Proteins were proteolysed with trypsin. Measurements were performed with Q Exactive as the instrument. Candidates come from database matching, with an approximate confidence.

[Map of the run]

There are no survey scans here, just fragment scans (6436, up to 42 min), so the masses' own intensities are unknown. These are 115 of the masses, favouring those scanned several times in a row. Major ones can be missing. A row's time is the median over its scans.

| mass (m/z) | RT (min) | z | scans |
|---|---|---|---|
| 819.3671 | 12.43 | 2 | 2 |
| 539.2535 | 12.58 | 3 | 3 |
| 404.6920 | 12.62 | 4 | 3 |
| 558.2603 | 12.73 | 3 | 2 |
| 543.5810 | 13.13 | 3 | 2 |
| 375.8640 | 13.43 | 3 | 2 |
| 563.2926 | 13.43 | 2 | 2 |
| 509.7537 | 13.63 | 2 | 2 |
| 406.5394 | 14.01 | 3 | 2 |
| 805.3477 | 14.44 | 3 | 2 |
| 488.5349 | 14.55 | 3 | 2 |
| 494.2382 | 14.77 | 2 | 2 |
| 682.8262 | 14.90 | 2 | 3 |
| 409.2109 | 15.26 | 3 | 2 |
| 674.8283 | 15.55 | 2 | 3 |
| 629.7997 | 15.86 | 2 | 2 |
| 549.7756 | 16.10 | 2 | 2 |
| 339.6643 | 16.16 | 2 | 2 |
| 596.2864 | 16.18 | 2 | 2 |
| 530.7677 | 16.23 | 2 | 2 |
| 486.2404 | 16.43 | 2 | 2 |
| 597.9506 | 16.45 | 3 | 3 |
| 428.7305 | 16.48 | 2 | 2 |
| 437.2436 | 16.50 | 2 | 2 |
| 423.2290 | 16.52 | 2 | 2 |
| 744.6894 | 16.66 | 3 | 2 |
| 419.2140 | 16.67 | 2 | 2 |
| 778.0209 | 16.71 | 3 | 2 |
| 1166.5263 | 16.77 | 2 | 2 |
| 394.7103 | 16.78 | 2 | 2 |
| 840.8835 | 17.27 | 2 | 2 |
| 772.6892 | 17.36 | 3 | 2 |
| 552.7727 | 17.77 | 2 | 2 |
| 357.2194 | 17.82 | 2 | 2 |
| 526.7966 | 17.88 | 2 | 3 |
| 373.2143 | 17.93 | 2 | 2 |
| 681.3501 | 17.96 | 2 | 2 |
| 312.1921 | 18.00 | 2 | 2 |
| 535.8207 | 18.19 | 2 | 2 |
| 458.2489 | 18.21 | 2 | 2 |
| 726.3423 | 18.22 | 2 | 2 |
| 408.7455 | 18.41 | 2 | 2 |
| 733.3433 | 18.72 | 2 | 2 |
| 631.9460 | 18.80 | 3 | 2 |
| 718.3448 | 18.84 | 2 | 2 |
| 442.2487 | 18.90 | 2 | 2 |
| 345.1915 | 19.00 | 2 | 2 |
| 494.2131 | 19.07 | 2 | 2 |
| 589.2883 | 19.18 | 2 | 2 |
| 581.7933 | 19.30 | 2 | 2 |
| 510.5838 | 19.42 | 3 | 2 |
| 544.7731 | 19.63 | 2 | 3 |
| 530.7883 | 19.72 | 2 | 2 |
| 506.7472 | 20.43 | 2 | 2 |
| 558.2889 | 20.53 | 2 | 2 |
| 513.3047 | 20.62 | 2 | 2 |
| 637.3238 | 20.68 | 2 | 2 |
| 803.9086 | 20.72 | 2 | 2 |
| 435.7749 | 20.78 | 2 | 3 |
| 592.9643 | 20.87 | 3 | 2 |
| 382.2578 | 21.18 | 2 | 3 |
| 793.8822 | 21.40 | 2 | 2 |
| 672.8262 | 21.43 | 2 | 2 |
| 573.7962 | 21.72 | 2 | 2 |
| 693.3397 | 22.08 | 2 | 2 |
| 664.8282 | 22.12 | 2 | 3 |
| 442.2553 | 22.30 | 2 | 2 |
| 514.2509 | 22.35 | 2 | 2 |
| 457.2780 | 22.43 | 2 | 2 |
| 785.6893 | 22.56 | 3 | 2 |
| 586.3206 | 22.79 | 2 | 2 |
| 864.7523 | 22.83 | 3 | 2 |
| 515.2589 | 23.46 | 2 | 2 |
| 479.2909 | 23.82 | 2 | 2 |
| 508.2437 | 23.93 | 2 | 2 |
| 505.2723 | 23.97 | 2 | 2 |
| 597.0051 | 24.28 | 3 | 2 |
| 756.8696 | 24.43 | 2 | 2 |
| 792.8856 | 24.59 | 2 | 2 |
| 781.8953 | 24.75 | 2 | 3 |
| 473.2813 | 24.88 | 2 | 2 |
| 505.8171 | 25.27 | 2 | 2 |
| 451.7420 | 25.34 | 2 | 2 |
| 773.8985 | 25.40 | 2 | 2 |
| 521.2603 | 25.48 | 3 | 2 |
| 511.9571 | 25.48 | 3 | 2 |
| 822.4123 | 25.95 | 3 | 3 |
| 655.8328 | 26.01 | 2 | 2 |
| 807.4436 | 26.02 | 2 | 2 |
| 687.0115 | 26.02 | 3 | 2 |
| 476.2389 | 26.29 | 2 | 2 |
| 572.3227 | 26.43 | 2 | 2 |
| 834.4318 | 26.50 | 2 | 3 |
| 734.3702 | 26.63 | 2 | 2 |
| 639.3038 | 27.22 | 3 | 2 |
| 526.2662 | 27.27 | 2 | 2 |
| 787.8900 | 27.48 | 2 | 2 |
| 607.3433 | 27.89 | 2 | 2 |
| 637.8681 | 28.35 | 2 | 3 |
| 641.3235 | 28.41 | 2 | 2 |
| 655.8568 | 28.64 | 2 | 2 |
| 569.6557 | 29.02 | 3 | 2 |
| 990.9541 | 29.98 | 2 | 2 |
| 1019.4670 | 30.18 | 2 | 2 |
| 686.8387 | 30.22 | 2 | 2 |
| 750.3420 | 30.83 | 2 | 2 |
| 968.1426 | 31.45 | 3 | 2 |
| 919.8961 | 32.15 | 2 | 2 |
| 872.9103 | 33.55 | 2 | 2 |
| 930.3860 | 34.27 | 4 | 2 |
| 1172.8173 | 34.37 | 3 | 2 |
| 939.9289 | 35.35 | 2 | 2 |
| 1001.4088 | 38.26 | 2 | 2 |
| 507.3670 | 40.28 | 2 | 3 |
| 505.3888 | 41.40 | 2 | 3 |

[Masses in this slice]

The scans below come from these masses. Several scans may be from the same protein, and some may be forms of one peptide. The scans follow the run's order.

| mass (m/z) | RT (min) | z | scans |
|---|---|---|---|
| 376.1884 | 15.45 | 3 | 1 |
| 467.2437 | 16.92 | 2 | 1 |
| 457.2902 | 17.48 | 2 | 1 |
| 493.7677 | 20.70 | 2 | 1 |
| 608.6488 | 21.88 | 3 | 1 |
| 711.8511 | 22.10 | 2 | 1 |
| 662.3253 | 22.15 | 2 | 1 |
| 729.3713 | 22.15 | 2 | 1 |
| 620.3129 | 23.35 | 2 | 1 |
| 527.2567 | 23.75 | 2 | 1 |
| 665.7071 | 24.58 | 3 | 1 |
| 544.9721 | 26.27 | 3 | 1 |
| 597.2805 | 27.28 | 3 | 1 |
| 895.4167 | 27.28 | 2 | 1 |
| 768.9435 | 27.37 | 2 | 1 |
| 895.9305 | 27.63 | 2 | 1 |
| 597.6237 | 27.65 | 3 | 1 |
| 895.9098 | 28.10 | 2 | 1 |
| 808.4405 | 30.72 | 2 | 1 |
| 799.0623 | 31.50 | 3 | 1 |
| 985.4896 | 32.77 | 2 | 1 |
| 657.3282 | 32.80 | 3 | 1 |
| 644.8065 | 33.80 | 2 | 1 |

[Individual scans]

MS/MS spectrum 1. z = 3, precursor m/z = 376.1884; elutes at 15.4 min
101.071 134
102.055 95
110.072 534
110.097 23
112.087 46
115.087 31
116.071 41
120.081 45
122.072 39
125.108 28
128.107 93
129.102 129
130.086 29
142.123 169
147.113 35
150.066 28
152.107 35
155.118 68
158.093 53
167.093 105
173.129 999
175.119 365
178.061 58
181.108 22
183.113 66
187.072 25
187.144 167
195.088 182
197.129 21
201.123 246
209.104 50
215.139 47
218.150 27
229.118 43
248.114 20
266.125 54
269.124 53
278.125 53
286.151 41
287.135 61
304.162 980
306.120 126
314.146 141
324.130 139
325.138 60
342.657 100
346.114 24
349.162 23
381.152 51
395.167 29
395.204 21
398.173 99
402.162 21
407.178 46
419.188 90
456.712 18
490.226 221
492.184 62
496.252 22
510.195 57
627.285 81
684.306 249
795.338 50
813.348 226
Candidates:
- ITVEGHADER, probability 0.99
Fragment ions: 102.055 = immonium E; 110.072 = immonium H; 112.087 = immonium R-NH3; 158.093 = y1-NH3; 167.093 = internal GH-CO; 173.129 = internal TV-CO; 175.119 = y1; 181.108 = internal HA-CO; 183.113 = internal TV-H2O; 187.072 = internal EG; 187.144 = a2; 195.088 = internal GH; 197.129 = b2-H2O; 201.123 = internal TV; 209.104 = internal HA; 215.139 = b2; 229.118 = internal VE; 266.125 = internal GHA; 286.151 = y2-H2O; 287.135 = y2-NH3; 304.162 = y2; 306.120 = internal EGH-H2O; 314.146 = y5²⁺; 324.130 = internal EGH; 342.657 = y6²⁺; 381.152 = internal GHAD; 395.167 = internal EGHA; 398.173 = y7-H2O²⁺; 402.162 = y3-NH3; 407.178 = y7²⁺; 419.188 = y3; 456.712 = y8²⁺; 490.226 = y4; 627.285 = y5; 684.306 = y6; 795.338 = y7-H2O; 813.348 = y7

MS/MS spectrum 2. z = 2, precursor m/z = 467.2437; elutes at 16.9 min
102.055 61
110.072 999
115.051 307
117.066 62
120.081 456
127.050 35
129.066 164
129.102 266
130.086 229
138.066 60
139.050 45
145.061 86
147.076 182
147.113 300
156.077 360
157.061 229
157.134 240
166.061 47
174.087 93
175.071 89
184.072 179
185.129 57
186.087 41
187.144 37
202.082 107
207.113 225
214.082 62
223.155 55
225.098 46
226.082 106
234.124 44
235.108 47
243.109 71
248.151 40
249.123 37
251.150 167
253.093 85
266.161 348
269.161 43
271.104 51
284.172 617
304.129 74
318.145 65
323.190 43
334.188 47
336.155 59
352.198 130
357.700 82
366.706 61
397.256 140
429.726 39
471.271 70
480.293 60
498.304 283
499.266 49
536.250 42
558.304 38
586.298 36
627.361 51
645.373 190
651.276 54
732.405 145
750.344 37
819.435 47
Candidates:
- GGSSFTLHK, probability 0.99
Fragment ions: 110.072 = immonium H; 115.051 = b2; 117.066 = internal GS-CO; 120.081 = immonium F; 127.050 = internal GS-H2O; 129.102 = y1-H2O; 130.086 = y1-NH3; 145.061 = internal GS; 147.076 = internal SS-CO; 147.113 = y1; 157.061 = internal SS-H2O; 174.087 = a3; 175.071 = internal SS; 184.072 = b3-H2O; 202.082 = b3; 207.113 = internal SF-CO; 223.155 = internal LH-CO; 235.108 = internal SF; 249.123 = internal FT; 251.150 = internal LH; 266.161 = y2-H2O; 271.104 = b4-H2O; 284.172 = y2; 318.145 = internal SFT-H2O; 323.190 = y5²⁺; 334.188 = internal TLH-H2O; 336.155 = internal SFT; 352.198 = internal TLH; 357.700 = y6-H2O²⁺; 366.706 = y6²⁺; 397.256 = y3; 429.726 = y8-H2O²⁺; 480.293 = y4-H2O; 498.304 = y4; 499.266 = internal FTLH; 627.361 = y5-H2O; 645.373 = y5; 732.405 = y6; 819.435 = y7

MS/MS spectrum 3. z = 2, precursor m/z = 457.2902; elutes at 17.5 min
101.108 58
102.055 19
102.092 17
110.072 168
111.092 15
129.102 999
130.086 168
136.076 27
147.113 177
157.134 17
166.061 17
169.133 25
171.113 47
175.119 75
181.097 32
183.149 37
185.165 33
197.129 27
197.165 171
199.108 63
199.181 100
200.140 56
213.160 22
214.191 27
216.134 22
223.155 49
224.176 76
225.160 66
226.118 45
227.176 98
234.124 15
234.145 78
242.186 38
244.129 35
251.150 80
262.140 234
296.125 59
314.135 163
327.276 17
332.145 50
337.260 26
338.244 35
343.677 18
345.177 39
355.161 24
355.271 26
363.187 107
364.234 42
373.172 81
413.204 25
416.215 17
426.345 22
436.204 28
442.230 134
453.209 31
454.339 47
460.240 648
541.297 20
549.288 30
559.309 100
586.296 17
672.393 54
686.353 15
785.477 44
Candidates:
- KLIVPTDK, probability 0.99
Fragment ions: 101.108 = a1; 129.102 = y1-H2O; 130.086 = y1-NH3; 147.113 = y1; 169.133 = internal VP-CO; 171.113 = internal PT-CO; 181.097 = internal PT-H2O; 185.165 = internal IV-CO; 197.129 = internal VP; 199.108 = internal PT; 199.181 = internal LI-CO; 213.160 = internal IV; 214.191 = a2; 224.176 = b2-H2O; 225.160 = b2-NH3; 227.176 = internal LI; 242.186 = b2; 244.129 = y2-H2O; 262.140 = y2; 296.125 = internal PTD-H2O; 314.135 = internal PTD; 327.276 = a3; 337.260 = b3-H2O; 338.244 = b3-NH3; 345.177 = y3-H2O; 355.271 = b3; 363.187 = y3; 413.204 = internal VPTD; 426.345 = a4; 442.230 = y4-H2O; 454.339 = b4; 460.240 = y4; 541.297 = y5-H2O; 559.309 = y5; 672.393 = y6; 785.477 = y7

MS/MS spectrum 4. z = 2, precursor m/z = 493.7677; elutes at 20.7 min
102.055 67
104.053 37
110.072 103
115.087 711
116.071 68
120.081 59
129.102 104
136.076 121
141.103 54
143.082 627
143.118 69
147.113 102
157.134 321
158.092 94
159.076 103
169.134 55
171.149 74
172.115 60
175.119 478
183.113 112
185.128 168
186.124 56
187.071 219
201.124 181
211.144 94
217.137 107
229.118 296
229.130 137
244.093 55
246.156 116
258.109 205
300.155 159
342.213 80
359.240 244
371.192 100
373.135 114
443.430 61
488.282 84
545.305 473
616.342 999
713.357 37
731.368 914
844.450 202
Candidates:
- AALDAGELAR, probability 0.99
Fragment ions: 102.055 = immonium E; 115.087 = a2; 143.082 = b2; 157.134 = internal AL-CO; 158.092 = y1-NH3; 159.076 = internal DA-CO; 175.119 = y1; 185.128 = internal AL; 187.071 = internal DA; 201.124 = internal LD-CO; 229.118 = internal LD; 229.130 = y2-NH3; 244.093 = internal DAG; 246.156 = y2; 258.109 = internal AGE; 300.155 = internal ALD; 342.213 = y3-NH3; 359.240 = y3; 371.192 = b4; 373.135 = internal DAGE; 488.282 = y4; 545.305 = y5; 616.342 = y6; 713.357 = y7-H2O; 731.368 = y7; 844.450 = y8

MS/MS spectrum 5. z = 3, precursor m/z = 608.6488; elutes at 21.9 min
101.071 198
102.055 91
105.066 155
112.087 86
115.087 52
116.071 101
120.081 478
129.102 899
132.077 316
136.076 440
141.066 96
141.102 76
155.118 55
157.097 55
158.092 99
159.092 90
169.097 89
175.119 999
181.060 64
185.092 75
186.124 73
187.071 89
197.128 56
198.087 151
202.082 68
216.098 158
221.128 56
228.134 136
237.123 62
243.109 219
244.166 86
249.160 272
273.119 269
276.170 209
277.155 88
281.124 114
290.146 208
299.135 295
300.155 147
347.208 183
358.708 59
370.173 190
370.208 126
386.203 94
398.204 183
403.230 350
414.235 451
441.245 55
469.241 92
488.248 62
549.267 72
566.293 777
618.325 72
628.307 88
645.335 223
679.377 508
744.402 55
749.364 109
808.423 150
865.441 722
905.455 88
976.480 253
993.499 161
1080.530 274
Candidates:
- FKAPSNVSQGEIYIDR, probability 0.98
Fragment ions: 101.071 = immonium Q; 102.055 = immonium E; 112.087 = immonium R-NH3; 120.081 = immonium F; 136.076 = immonium Y; 141.102 = internal AP-CO; 157.097 = internal PS-CO; 158.092 = y1-NH3; 169.097 = internal AP; 175.119 = y1; 185.092 = internal PS; 187.071 = internal GE; 198.087 = internal SQ-H2O; 202.082 = internal SN; 216.098 = internal SQ; 249.160 = internal IY-CO; 273.119 = y2-NH3; 276.170 = b2; 277.155 = internal IY; 281.124 = internal PSN-H2O; 290.146 = y2; 299.135 = internal PSN; 300.155 = internal GEI; 347.208 = b3; 370.173 = internal APSN; 386.203 = y3-NH3; 398.204 = internal PSNV; 403.230 = y3; 488.248 = y8-H2O²⁺; 549.267 = y4-NH3; 566.293 = y4; 628.307 = b6-NH3; 645.335 = b6; 679.377 = y5; 744.402 = b7; 808.423 = y6; 865.441 = y7; 976.480 = y8-NH3; 993.499 = y8; 1080.530 = y9

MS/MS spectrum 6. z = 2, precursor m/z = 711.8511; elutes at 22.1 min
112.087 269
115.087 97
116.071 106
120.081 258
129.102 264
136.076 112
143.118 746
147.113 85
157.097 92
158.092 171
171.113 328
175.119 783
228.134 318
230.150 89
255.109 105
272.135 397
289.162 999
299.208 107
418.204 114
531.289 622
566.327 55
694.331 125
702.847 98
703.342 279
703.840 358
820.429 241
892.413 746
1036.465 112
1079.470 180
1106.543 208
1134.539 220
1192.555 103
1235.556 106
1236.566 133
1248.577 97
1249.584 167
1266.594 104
Candidates:
- AVGVSLNNDLENR with a sodium ion in place of a proton (+21.982 Da); the site is not settled, probability 0.90
Fragment ions: 112.087 = immonium R-NH3; 129.102 = internal VG-CO; 143.118 = a2; 157.097 = internal VG; 158.092 = y1-NH3; 171.113 = b2; 175.119 = y1; 228.134 = b3; 272.135 = y2-NH3; 289.162 = y2; 418.204 = y3; 531.289 = y4; 702.847 = precursor-H2O²⁺; 703.342 = precursor-NH3²⁺; 703.840 = precursor-NH3²⁺+i; 892.413 = b9; 1079.470 = y9-NH3; 1106.543 = a11; 1134.539 = b11; 1235.556 = y11-NH3; 1236.566 = y11-NH3+i; 1248.577 = b12

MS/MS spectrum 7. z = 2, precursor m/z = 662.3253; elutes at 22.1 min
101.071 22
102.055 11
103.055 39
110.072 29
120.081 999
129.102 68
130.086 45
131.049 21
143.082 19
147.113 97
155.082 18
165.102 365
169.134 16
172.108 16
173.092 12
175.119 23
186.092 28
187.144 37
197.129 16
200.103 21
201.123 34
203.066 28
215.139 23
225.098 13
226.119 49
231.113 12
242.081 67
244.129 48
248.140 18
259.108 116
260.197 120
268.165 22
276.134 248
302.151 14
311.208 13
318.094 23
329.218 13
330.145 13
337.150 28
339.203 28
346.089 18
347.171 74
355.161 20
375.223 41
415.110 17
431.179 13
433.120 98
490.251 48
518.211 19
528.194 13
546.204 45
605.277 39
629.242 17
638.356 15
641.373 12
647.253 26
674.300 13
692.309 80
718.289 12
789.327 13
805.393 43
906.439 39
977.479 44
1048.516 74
Candidates:
- FQAATLSDDDIK, probability 0.99
Fragment ions: 101.071 = immonium Q; 120.081 = immonium F; 129.102 = y1-H2O; 130.086 = y1-NH3; 143.082 = internal AA; 147.113 = y1; 155.082 = internal AT-H2O; 172.108 = internal QA-CO; 173.092 = internal AT; 187.144 = internal TL-CO; 197.129 = internal TL-H2O; 200.103 = internal QA; 201.123 = internal LS; 203.066 = internal SD; 215.139 = internal TL; 226.119 = internal AAT-H2O; 244.129 = internal AAT; 248.140 = a2; 259.108 = b2-NH3; 260.197 = y2; 276.134 = b2; 318.094 = internal SDD; 330.145 = b3-NH3; 346.089 = internal DDD; 347.171 = b3; 375.223 = y3; 431.179 = internal LSDD; 433.120 = internal SDDD; 490.251 = y4; 605.277 = y5; 674.300 = y6-H2O; 692.309 = y6; 805.393 = y7; 906.439 = y8; 977.479 = y9; 1048.516 = y10

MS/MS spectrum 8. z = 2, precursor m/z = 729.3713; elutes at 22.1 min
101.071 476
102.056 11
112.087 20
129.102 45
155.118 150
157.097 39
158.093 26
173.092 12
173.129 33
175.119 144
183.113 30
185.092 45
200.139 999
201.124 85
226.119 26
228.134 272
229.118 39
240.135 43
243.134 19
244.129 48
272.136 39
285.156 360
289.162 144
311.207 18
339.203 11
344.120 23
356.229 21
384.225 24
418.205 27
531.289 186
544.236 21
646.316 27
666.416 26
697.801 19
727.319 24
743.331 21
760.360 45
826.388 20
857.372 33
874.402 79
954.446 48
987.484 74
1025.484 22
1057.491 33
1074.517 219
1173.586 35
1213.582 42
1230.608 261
Compared with scan 6, the neutral mass is about 35.04 Da heavier. Recurring here: that scan's y1, y2, y3 and y4.
Candidates:
- (cam)-AVGVSLNNDLENR, probability 0.70
Fragment ions: 101.071 = a1; 102.056 = immonium E; 112.087 = immonium R-NH3; 129.102 = internal VG-CO; 157.097 = internal VG; 158.093 = y1-NH3; 173.129 = internal SL-CO; 175.119 = y1; 183.113 = internal SL-H2O; 200.139 = a2; 201.124 = internal SL; 226.119 = internal GVS-H2O; 228.134 = b2; 229.118 = internal DL; 243.134 = internal LE; 244.129 = internal GVS; 272.136 = y2-NH3; 285.156 = b3; 289.162 = y2; 344.120 = internal NND; 356.229 = a4; 384.225 = b4; 418.205 = y3; 531.289 = y4; 646.316 = y5; 743.331 = y6-NH3; 760.360 = y6; 857.372 = y7-NH3; 874.402 = y7; 987.484 = y8; 1057.491 = y9-NH3; 1074.517 = y9; 1173.586 = y10; 1213.582 = y11-NH3; 1230.608 = y11

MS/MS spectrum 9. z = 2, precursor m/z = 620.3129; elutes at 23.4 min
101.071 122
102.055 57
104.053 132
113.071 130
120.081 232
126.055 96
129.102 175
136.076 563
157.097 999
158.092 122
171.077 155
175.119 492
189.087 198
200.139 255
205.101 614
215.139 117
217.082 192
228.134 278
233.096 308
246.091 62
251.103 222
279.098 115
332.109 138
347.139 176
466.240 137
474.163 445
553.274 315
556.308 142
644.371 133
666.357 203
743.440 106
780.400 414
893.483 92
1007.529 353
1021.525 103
Candidates:
- TMNLNLSAGYR, probability 0.99
Fragment ions: 104.053 = immonium M; 136.076 = immonium Y; 158.092 = y1-NH3; 175.119 = y1; 200.139 = internal NL-CO; 205.101 = a2; 228.134 = internal NL; 233.096 = b2; 246.091 = internal MN; 347.139 = b3; 466.240 = y4; 553.274 = y5; 666.357 = y6; 780.400 = y7; 893.483 = y8; 1007.529 = y9

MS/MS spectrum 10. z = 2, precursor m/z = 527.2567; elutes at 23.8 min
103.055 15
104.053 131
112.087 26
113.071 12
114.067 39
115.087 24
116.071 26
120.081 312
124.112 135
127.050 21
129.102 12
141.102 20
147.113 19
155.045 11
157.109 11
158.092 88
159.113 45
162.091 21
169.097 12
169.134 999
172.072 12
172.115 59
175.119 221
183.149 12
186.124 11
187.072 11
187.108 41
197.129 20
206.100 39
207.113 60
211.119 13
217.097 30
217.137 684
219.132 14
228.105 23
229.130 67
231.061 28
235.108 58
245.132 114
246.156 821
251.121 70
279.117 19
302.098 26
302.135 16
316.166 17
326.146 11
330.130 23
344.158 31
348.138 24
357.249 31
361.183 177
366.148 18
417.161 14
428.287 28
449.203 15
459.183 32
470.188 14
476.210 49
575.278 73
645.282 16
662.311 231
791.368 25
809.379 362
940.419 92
Candidates:
- IMFSVDDAR, probability 0.99
Fragment ions: 104.053 = immonium M; 112.087 = immonium R-NH3; 120.081 = immonium F; 157.109 = y1-H2O; 158.092 = y1-NH3; 159.113 = internal SV-CO; 169.097 = internal SV-H2O; 175.119 = y1; 187.072 = internal DA; 187.108 = internal SV; 207.113 = internal FS-CO; 217.097 = internal FS-H2O; 217.137 = a2; 229.130 = y2-NH3; 231.061 = internal DD; 235.108 = internal FS; 245.132 = b2; 246.156 = y2; 251.121 = internal MF-CO; 279.117 = internal MF; 302.098 = internal DDA; 302.135 = internal SVD; 330.130 = internal VDD; 344.158 = y3-NH3; 348.138 = internal MFS-H2O; 361.183 = y3; 366.148 = internal MFS; 417.161 = internal SVDD; 449.203 = internal FSVD; 459.183 = y4-NH3; 476.210 = y4; 575.278 = y5; 645.282 = y6-NH3; 662.311 = y6; 791.368 = y7-H2O; 809.379 = y7; 940.419 = y8

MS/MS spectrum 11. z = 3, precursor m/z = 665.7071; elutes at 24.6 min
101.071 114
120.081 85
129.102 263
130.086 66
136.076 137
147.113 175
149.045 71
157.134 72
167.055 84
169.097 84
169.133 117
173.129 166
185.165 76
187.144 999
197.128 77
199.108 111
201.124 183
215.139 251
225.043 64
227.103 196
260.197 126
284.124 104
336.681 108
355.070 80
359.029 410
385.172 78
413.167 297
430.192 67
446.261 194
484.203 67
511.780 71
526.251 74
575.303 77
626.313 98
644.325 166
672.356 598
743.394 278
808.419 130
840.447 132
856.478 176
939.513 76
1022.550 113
Candidates:
- TIDDKAPVVTVIAPEGELK, probability 0.99
Fragment ions: 129.102 = y1-H2O; 130.086 = y1-NH3; 147.113 = y1; 169.097 = internal AP; 173.129 = internal VT-CO; 187.144 = a2; 197.128 = b2-H2O; 199.108 = internal PE-CO; 201.124 = internal VT; 215.139 = b2; 227.103 = internal PE; 260.197 = y2; 284.124 = internal PEG; 336.681 = y6²⁺; 413.167 = internal PEGE; 430.192 = internal DDKA; 446.261 = y4; 511.780 = b10-H2O²⁺; 526.251 = internal PEGEL; 575.303 = y5; 626.313 = b6-H2O; 644.325 = b6; 672.356 = y6; 743.394 = y7; 840.447 = b8; 856.478 = y8; 939.513 = b9; 1022.550 = b10-H2O

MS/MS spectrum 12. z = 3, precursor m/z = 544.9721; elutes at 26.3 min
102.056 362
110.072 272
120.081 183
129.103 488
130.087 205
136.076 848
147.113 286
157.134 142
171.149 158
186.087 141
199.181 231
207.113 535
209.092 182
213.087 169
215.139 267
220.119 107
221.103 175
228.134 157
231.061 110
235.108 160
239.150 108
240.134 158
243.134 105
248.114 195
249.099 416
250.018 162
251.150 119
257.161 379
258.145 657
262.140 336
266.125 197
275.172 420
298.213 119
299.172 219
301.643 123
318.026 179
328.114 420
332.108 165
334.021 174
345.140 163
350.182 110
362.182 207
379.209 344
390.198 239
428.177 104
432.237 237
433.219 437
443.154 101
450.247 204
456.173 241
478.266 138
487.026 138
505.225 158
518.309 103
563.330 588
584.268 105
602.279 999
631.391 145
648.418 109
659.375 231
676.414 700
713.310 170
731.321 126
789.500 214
Candidates:
- QHLALLLLEPDDQK, probability 0.99
Fragment ions: 102.056 = immonium E; 110.072 = immonium H; 129.103 = y1-H2O; 130.087 = y1-NH3; 147.113 = y1; 213.087 = internal PD; 215.139 = internal LE-CO; 231.061 = internal DD; 243.134 = internal LE; 248.114 = b2-H2O; 249.099 = b2-NH3; 251.150 = internal HL; 257.161 = y2-H2O; 258.145 = y2-NH3; 266.125 = b2; 275.172 = y2; 298.213 = internal LAL; 301.643 = y5²⁺; 328.114 = internal PDD; 362.182 = b3-NH3; 379.209 = b3; 390.198 = y3; 432.237 = b4-H2O; 433.219 = b4-NH3; 450.247 = b4; 456.173 = internal PDDQ; 505.225 = y4; 563.330 = b5; 584.268 = y5-H2O; 602.279 = y5; 648.418 = a6; 676.414 = b6; 713.310 = y6-H2O; 731.321 = y6; 789.500 = b7

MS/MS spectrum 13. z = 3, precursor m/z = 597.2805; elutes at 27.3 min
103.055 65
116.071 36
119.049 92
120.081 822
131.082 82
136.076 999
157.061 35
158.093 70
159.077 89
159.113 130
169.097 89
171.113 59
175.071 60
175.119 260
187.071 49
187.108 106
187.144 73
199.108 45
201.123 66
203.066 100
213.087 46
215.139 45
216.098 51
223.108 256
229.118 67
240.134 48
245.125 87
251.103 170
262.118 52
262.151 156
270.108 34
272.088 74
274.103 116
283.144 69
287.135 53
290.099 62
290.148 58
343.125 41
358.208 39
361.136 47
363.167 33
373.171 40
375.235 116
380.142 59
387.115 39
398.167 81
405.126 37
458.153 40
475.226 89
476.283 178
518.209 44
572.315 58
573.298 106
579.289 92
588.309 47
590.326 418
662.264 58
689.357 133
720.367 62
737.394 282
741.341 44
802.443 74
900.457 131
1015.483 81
Candidates:
- VSADSSDLDYFNTLSR, probability 0.99
Fragment ions: 120.081 = immonium F; 131.082 = internal SA-CO; 136.076 = immonium Y; 157.061 = internal SS-H2O; 158.093 = y1-NH3; 159.077 = internal SA; 159.113 = a2; 169.097 = b2-H2O; 175.071 = internal SS; 175.119 = y1; 187.071 = internal AD; 187.108 = b2; 187.144 = internal TL-CO; 201.123 = internal LS; 203.066 = internal DS; 215.139 = internal TL; 216.098 = internal NT; 229.118 = internal DL; 240.134 = b3-H2O; 245.125 = y2-NH3; 262.118 = internal FN; 262.151 = y2; 272.088 = internal DSS-H2O; 274.103 = internal SAD; 290.099 = internal DSS; 358.208 = y3-NH3; 361.136 = internal SADS; 363.167 = internal FNT; 373.171 = b4; 375.235 = y3; 405.126 = internal DSSD; 476.283 = y4; 572.315 = y5-H2O; 573.298 = y5-NH3; 590.326 = y5; 662.264 = b7; 720.367 = y6-NH3; 737.394 = y6; 900.457 = y7; 1015.483 = y8

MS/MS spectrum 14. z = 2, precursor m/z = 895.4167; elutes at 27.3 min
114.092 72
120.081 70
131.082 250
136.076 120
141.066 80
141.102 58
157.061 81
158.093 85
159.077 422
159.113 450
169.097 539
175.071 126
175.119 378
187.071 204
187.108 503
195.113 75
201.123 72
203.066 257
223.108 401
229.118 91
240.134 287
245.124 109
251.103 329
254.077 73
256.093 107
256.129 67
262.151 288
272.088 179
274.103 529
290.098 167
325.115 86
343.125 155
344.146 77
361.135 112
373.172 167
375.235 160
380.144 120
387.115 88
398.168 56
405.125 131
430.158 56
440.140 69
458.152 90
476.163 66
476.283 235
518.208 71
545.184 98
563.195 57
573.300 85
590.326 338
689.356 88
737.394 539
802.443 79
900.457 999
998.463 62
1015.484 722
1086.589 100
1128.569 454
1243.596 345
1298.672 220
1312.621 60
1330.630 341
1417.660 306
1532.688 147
The same neutral mass as scan 13, at another charge and at about the same time. Recurring here: scan 13's y1, y2, y3, y4, y5, y6, y7 and y8.
Candidates:
- VSADSSDLDYFNTLSR, probability 0.99
Fragment ions: 120.081 = immonium F; 131.082 = internal SA-CO; 136.076 = immonium Y; 141.066 = internal SA-H2O; 157.061 = internal SS-H2O; 158.093 = y1-NH3; 159.077 = internal SA; 159.113 = a2; 169.097 = b2-H2O; 175.071 = internal SS; 175.119 = y1; 187.071 = internal AD; 187.108 = b2; 201.123 = internal LS; 203.066 = internal DS; 229.118 = internal DL; 240.134 = b3-H2O; 245.124 = y2-NH3; 256.093 = internal SAD-H2O; 262.151 = y2; 272.088 = internal DSS-H2O; 274.103 = internal SAD; 290.098 = internal DSS; 344.146 = internal DLD; 361.135 = internal SADS; 373.172 = b4; 375.235 = y3; 405.125 = internal DSSD; 476.283 = y4; 573.300 = y5-NH3; 590.326 = y5; 737.394 = y6; 900.457 = y7; 998.463 = y8-NH3; 1015.484 = y8; 1128.569 = y9; 1243.596 = y10; 1312.621 = y11-H2O; 1330.630 = y11; 1417.660 = y12; 1532.688 = y13

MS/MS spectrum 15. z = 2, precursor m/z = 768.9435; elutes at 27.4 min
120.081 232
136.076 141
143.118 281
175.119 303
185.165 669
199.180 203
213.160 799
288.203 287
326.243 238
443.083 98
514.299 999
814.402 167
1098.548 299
Candidates:
- VILIGNLGQDPEIR, probability 0.99
Fragment ions: 175.119 = y1; 185.165 = a2; 213.160 = b2; 288.203 = y2; 326.243 = b3; 514.299 = y4; 814.402 = y7; 1098.548 = y10

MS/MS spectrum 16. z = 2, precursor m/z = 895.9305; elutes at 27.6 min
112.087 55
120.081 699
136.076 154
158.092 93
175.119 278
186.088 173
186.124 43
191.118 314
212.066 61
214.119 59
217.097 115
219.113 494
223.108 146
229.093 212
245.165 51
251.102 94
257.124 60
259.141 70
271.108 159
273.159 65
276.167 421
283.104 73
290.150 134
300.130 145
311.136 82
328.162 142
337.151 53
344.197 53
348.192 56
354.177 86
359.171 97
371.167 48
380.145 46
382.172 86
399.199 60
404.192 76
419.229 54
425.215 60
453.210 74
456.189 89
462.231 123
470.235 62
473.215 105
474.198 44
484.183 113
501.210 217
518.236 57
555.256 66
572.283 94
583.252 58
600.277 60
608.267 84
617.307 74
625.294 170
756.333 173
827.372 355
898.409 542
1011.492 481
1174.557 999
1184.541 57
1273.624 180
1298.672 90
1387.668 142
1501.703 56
Candidates:
- FAANNVYLAAMYGETR, probability 0.99
Fragment ions: 112.087 = immonium R-NH3; 120.081 = immonium F; 136.076 = immonium Y; 158.092 = y1-NH3; 175.119 = y1; 186.088 = internal AN; 186.124 = internal NV-CO; 191.118 = a2; 214.119 = internal NV; 219.113 = b2; 229.093 = internal NN; 257.124 = internal AAN; 259.141 = y2-NH3; 276.167 = y2; 290.150 = b3; 300.130 = internal ANN; 328.162 = internal NNV; 348.192 = internal YLA; 371.167 = internal AANN; 399.199 = internal ANNV; 404.192 = b4; 419.229 = internal YLAA; 462.231 = y4; 501.210 = b5-NH3; 518.236 = b5; 600.277 = b6-NH3; 608.267 = y5-NH3; 617.307 = b6; 625.294 = y5; 756.333 = y6; 827.372 = y7; 898.409 = y8; 1011.492 = y9; 1174.557 = y10; 1273.624 = y11; 1387.668 = y12; 1501.703 = y13

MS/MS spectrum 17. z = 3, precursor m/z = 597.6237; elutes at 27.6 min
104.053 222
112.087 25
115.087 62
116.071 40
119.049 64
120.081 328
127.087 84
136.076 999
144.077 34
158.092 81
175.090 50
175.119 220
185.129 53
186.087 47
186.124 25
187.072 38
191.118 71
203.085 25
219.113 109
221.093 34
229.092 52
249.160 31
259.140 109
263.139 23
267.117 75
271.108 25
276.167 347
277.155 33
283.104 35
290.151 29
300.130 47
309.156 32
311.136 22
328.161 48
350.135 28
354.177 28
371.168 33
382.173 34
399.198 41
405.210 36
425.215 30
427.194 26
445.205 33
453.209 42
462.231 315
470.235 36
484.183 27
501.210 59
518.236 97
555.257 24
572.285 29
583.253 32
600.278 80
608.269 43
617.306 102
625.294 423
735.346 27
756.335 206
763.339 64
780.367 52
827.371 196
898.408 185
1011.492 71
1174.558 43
Same neutral mass as scan 16, at another charge and at about the same time. Recurring here: that scan's y2, y4, y5, y6, y7, y8, y9 and y10.
Candidates:
- FAANNVYLAAMYGETR, probability 0.99
Fragment ions: 104.053 = immonium M; 112.087 = immonium R-NH3; 120.081 = immonium F; 136.076 = immonium Y; 158.092 = y1-NH3; 175.090 = internal AM-CO; 175.119 = y1; 185.129 = internal LA; 186.087 = internal AN; 187.072 = internal GE; 191.118 = a2; 203.085 = internal AM; 219.113 = b2; 221.093 = internal YG; 229.092 = internal NN; 249.160 = internal YL-CO; 259.140 = y2-NH3; 263.139 = internal VY; 276.167 = y2; 277.155 = internal YL; 290.151 = b3; 300.130 = internal ANN; 328.161 = internal NNV; 350.135 = internal YGE; 371.168 = internal AANN; 399.198 = internal ANNV; 405.210 = y3; 445.205 = y4-NH3; 462.231 = y4; 501.210 = b5-NH3; 518.236 = b5; 600.278 = b6-NH3; 608.269 = y5-NH3; 617.306 = b6; 625.294 = y5; 756.335 = y6; 763.339 = b7-NH3; 780.367 = b7; 827.371 = y7; 898.408 = y8; 1011.492 = y9; 1174.558 = y10

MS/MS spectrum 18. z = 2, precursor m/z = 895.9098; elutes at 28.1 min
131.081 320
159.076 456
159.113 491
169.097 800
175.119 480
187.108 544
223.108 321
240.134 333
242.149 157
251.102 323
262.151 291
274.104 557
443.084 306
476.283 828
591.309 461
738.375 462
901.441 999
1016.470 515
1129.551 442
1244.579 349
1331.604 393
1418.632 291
Against scan 13, the neutral mass is about 0.99 Da heavier. Recurring here: scan 13's b2, y1, y2 and y4. Shifted by that mass: scan 13's y5 to 591.309, y6 to 738.375, y7 to 901.441, y8 to 1016.470.
Candidates:
- VSADSSDLDYFN(deam)TLSR, probability 0.99
Fragment ions: 131.081 = internal SA-CO; 159.076 = internal SA; 159.113 = a2; 169.097 = b2-H2O; 175.119 = y1; 187.108 = b2; 240.134 = b3-H2O; 262.151 = y2; 274.104 = internal SAD; 476.283 = y4; 591.309 = y5; 738.375 = y6; 901.441 = y7; 1016.470 = y8; 1129.551 = y9; 1244.579 = y10; 1331.604 = y11; 1418.632 = y12

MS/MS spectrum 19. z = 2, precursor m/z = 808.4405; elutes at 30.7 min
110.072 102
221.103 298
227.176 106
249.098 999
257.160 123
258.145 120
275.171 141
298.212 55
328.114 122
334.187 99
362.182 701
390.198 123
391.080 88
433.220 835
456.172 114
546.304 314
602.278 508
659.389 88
Compared with scan 12, the neutral mass is about 17.03 Da lighter. The peaks in common include that scan's y2, y3 and y5. Shifted by that mass: that scan's b2 to 249.098, b3 to 362.182, b4 to 433.220, b5 to 546.304, b6 to 659.389.
Candidates:
- (pyro)-QHLALLLLEPDDQK, probability 0.99
Fragment ions: 110.072 = immonium H; 221.103 = a2; 227.176 = internal LL; 249.098 = b2; 257.160 = y2-H2O; 258.145 = y2-NH3; 275.171 = y2; 298.212 = internal LAL; 328.114 = internal PDD; 334.187 = a3; 362.182 = b3; 390.198 = y3; 433.220 = b4; 456.172 = internal PDDQ; 546.304 = b5; 602.278 = y5; 659.389 = b6

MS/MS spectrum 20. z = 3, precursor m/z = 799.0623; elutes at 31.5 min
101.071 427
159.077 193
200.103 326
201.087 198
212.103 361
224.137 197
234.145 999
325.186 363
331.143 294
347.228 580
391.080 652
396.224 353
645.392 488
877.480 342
Candidates:
- APNIFLEC(cam)AGSSAAETMAQVISK, probability 0.60
Fragment ions: 101.071 = immonium Q; 159.077 = internal SA; 200.103 = internal AQ; 201.087 = internal AE; 212.103 = internal PN; 234.145 = y2; 325.186 = internal PNI; 331.143 = internal MAQ; 347.228 = y3; 396.224 = b4; 645.392 = y6; 877.480 = y8

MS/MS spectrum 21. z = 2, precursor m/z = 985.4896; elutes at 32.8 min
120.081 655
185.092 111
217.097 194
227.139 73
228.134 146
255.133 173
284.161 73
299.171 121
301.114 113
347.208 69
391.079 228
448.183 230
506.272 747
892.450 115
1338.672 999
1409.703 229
Candidates:
- DAFGGLAPSVYALSDSPFR, probability 0.90
Fragment ions: 120.081 = immonium F; 185.092 = internal PS; 228.134 = internal GGL; 284.161 = internal PSV; 299.171 = internal GGLA; 448.183 = b5; 506.272 = y4; 892.450 = y8; 1338.672 = y12; 1409.703 = y13

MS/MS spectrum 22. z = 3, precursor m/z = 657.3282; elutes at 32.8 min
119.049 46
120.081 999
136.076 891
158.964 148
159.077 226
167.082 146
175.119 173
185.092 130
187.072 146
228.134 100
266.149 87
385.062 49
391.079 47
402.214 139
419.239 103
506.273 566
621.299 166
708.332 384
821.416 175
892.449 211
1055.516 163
Candidates:
- DAFGGLAPSVYALSDSPFR, probability 0.99
Fragment ions: 120.081 = immonium F; 136.076 = immonium Y; 159.077 = a2; 167.082 = internal PS-H2O; 175.119 = y1; 185.092 = internal PS; 187.072 = b2; 228.134 = internal GGL; 402.214 = y3-NH3; 419.239 = y3; 506.273 = y4; 621.299 = y5; 708.332 = y6; 821.416 = y7; 892.449 = y8; 1055.516 = y9

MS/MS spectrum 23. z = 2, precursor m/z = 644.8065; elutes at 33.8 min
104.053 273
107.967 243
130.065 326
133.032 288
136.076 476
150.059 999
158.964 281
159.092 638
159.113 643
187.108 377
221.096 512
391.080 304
Candidates:
- SVAQGYYWLAM, probability 0.70
Fragment ions: 104.053 = immonium M; 136.076 = immonium Y; 150.059 = y1; 159.092 = immonium W; 159.113 = a2; 187.108 = b2; 221.096 = y2

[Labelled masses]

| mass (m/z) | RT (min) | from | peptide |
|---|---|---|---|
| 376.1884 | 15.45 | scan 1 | ITVEGHADER |
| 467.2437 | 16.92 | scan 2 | GGSSFTLHK |
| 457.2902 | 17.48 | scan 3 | KLIVPTDK |
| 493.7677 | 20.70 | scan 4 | AALDAGELAR |
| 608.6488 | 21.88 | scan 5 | FKAPSNVSQGEIYIDR |
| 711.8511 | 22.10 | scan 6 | AVGVSLNNDLENR and a sodium ion in place of a proton (+21.982 Da), position not fixed by the fragments |
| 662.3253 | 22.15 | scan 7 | FQAATLSDDDIK |
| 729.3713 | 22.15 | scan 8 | (cam)-AVGVSLNNDLENR (uncertain) |
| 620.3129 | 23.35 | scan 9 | TMNLNLSAGYR |
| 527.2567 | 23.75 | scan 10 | IMFSVDDAR |
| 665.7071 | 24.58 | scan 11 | TIDDKAPVVTVIAPEGELK |
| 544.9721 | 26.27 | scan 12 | QHLALLLLEPDDQK |
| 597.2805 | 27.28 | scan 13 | VSADSSDLDYFNTLSR |
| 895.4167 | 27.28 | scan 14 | VSADSSDLDYFNTLSR |
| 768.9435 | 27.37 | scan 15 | VILIGNLGQDPEIR |
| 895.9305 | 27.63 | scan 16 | FAANNVYLAAMYGETR |
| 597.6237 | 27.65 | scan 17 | FAANNVYLAAMYGETR |
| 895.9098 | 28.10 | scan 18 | VSADSSDLDYFN(deam)TLSR |
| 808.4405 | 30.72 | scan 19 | (pyro)-QHLALLLLEPDDQK |
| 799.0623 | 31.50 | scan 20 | APNIFLEC(cam)AGSSAAETMAQVISK (uncertain) |
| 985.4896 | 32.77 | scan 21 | DAFGGLAPSVYALSDSPFR |
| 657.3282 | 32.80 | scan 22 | DAFGGLAPSVYALSDSPFR |
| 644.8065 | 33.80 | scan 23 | SVAQGYYWLAM (uncertain) |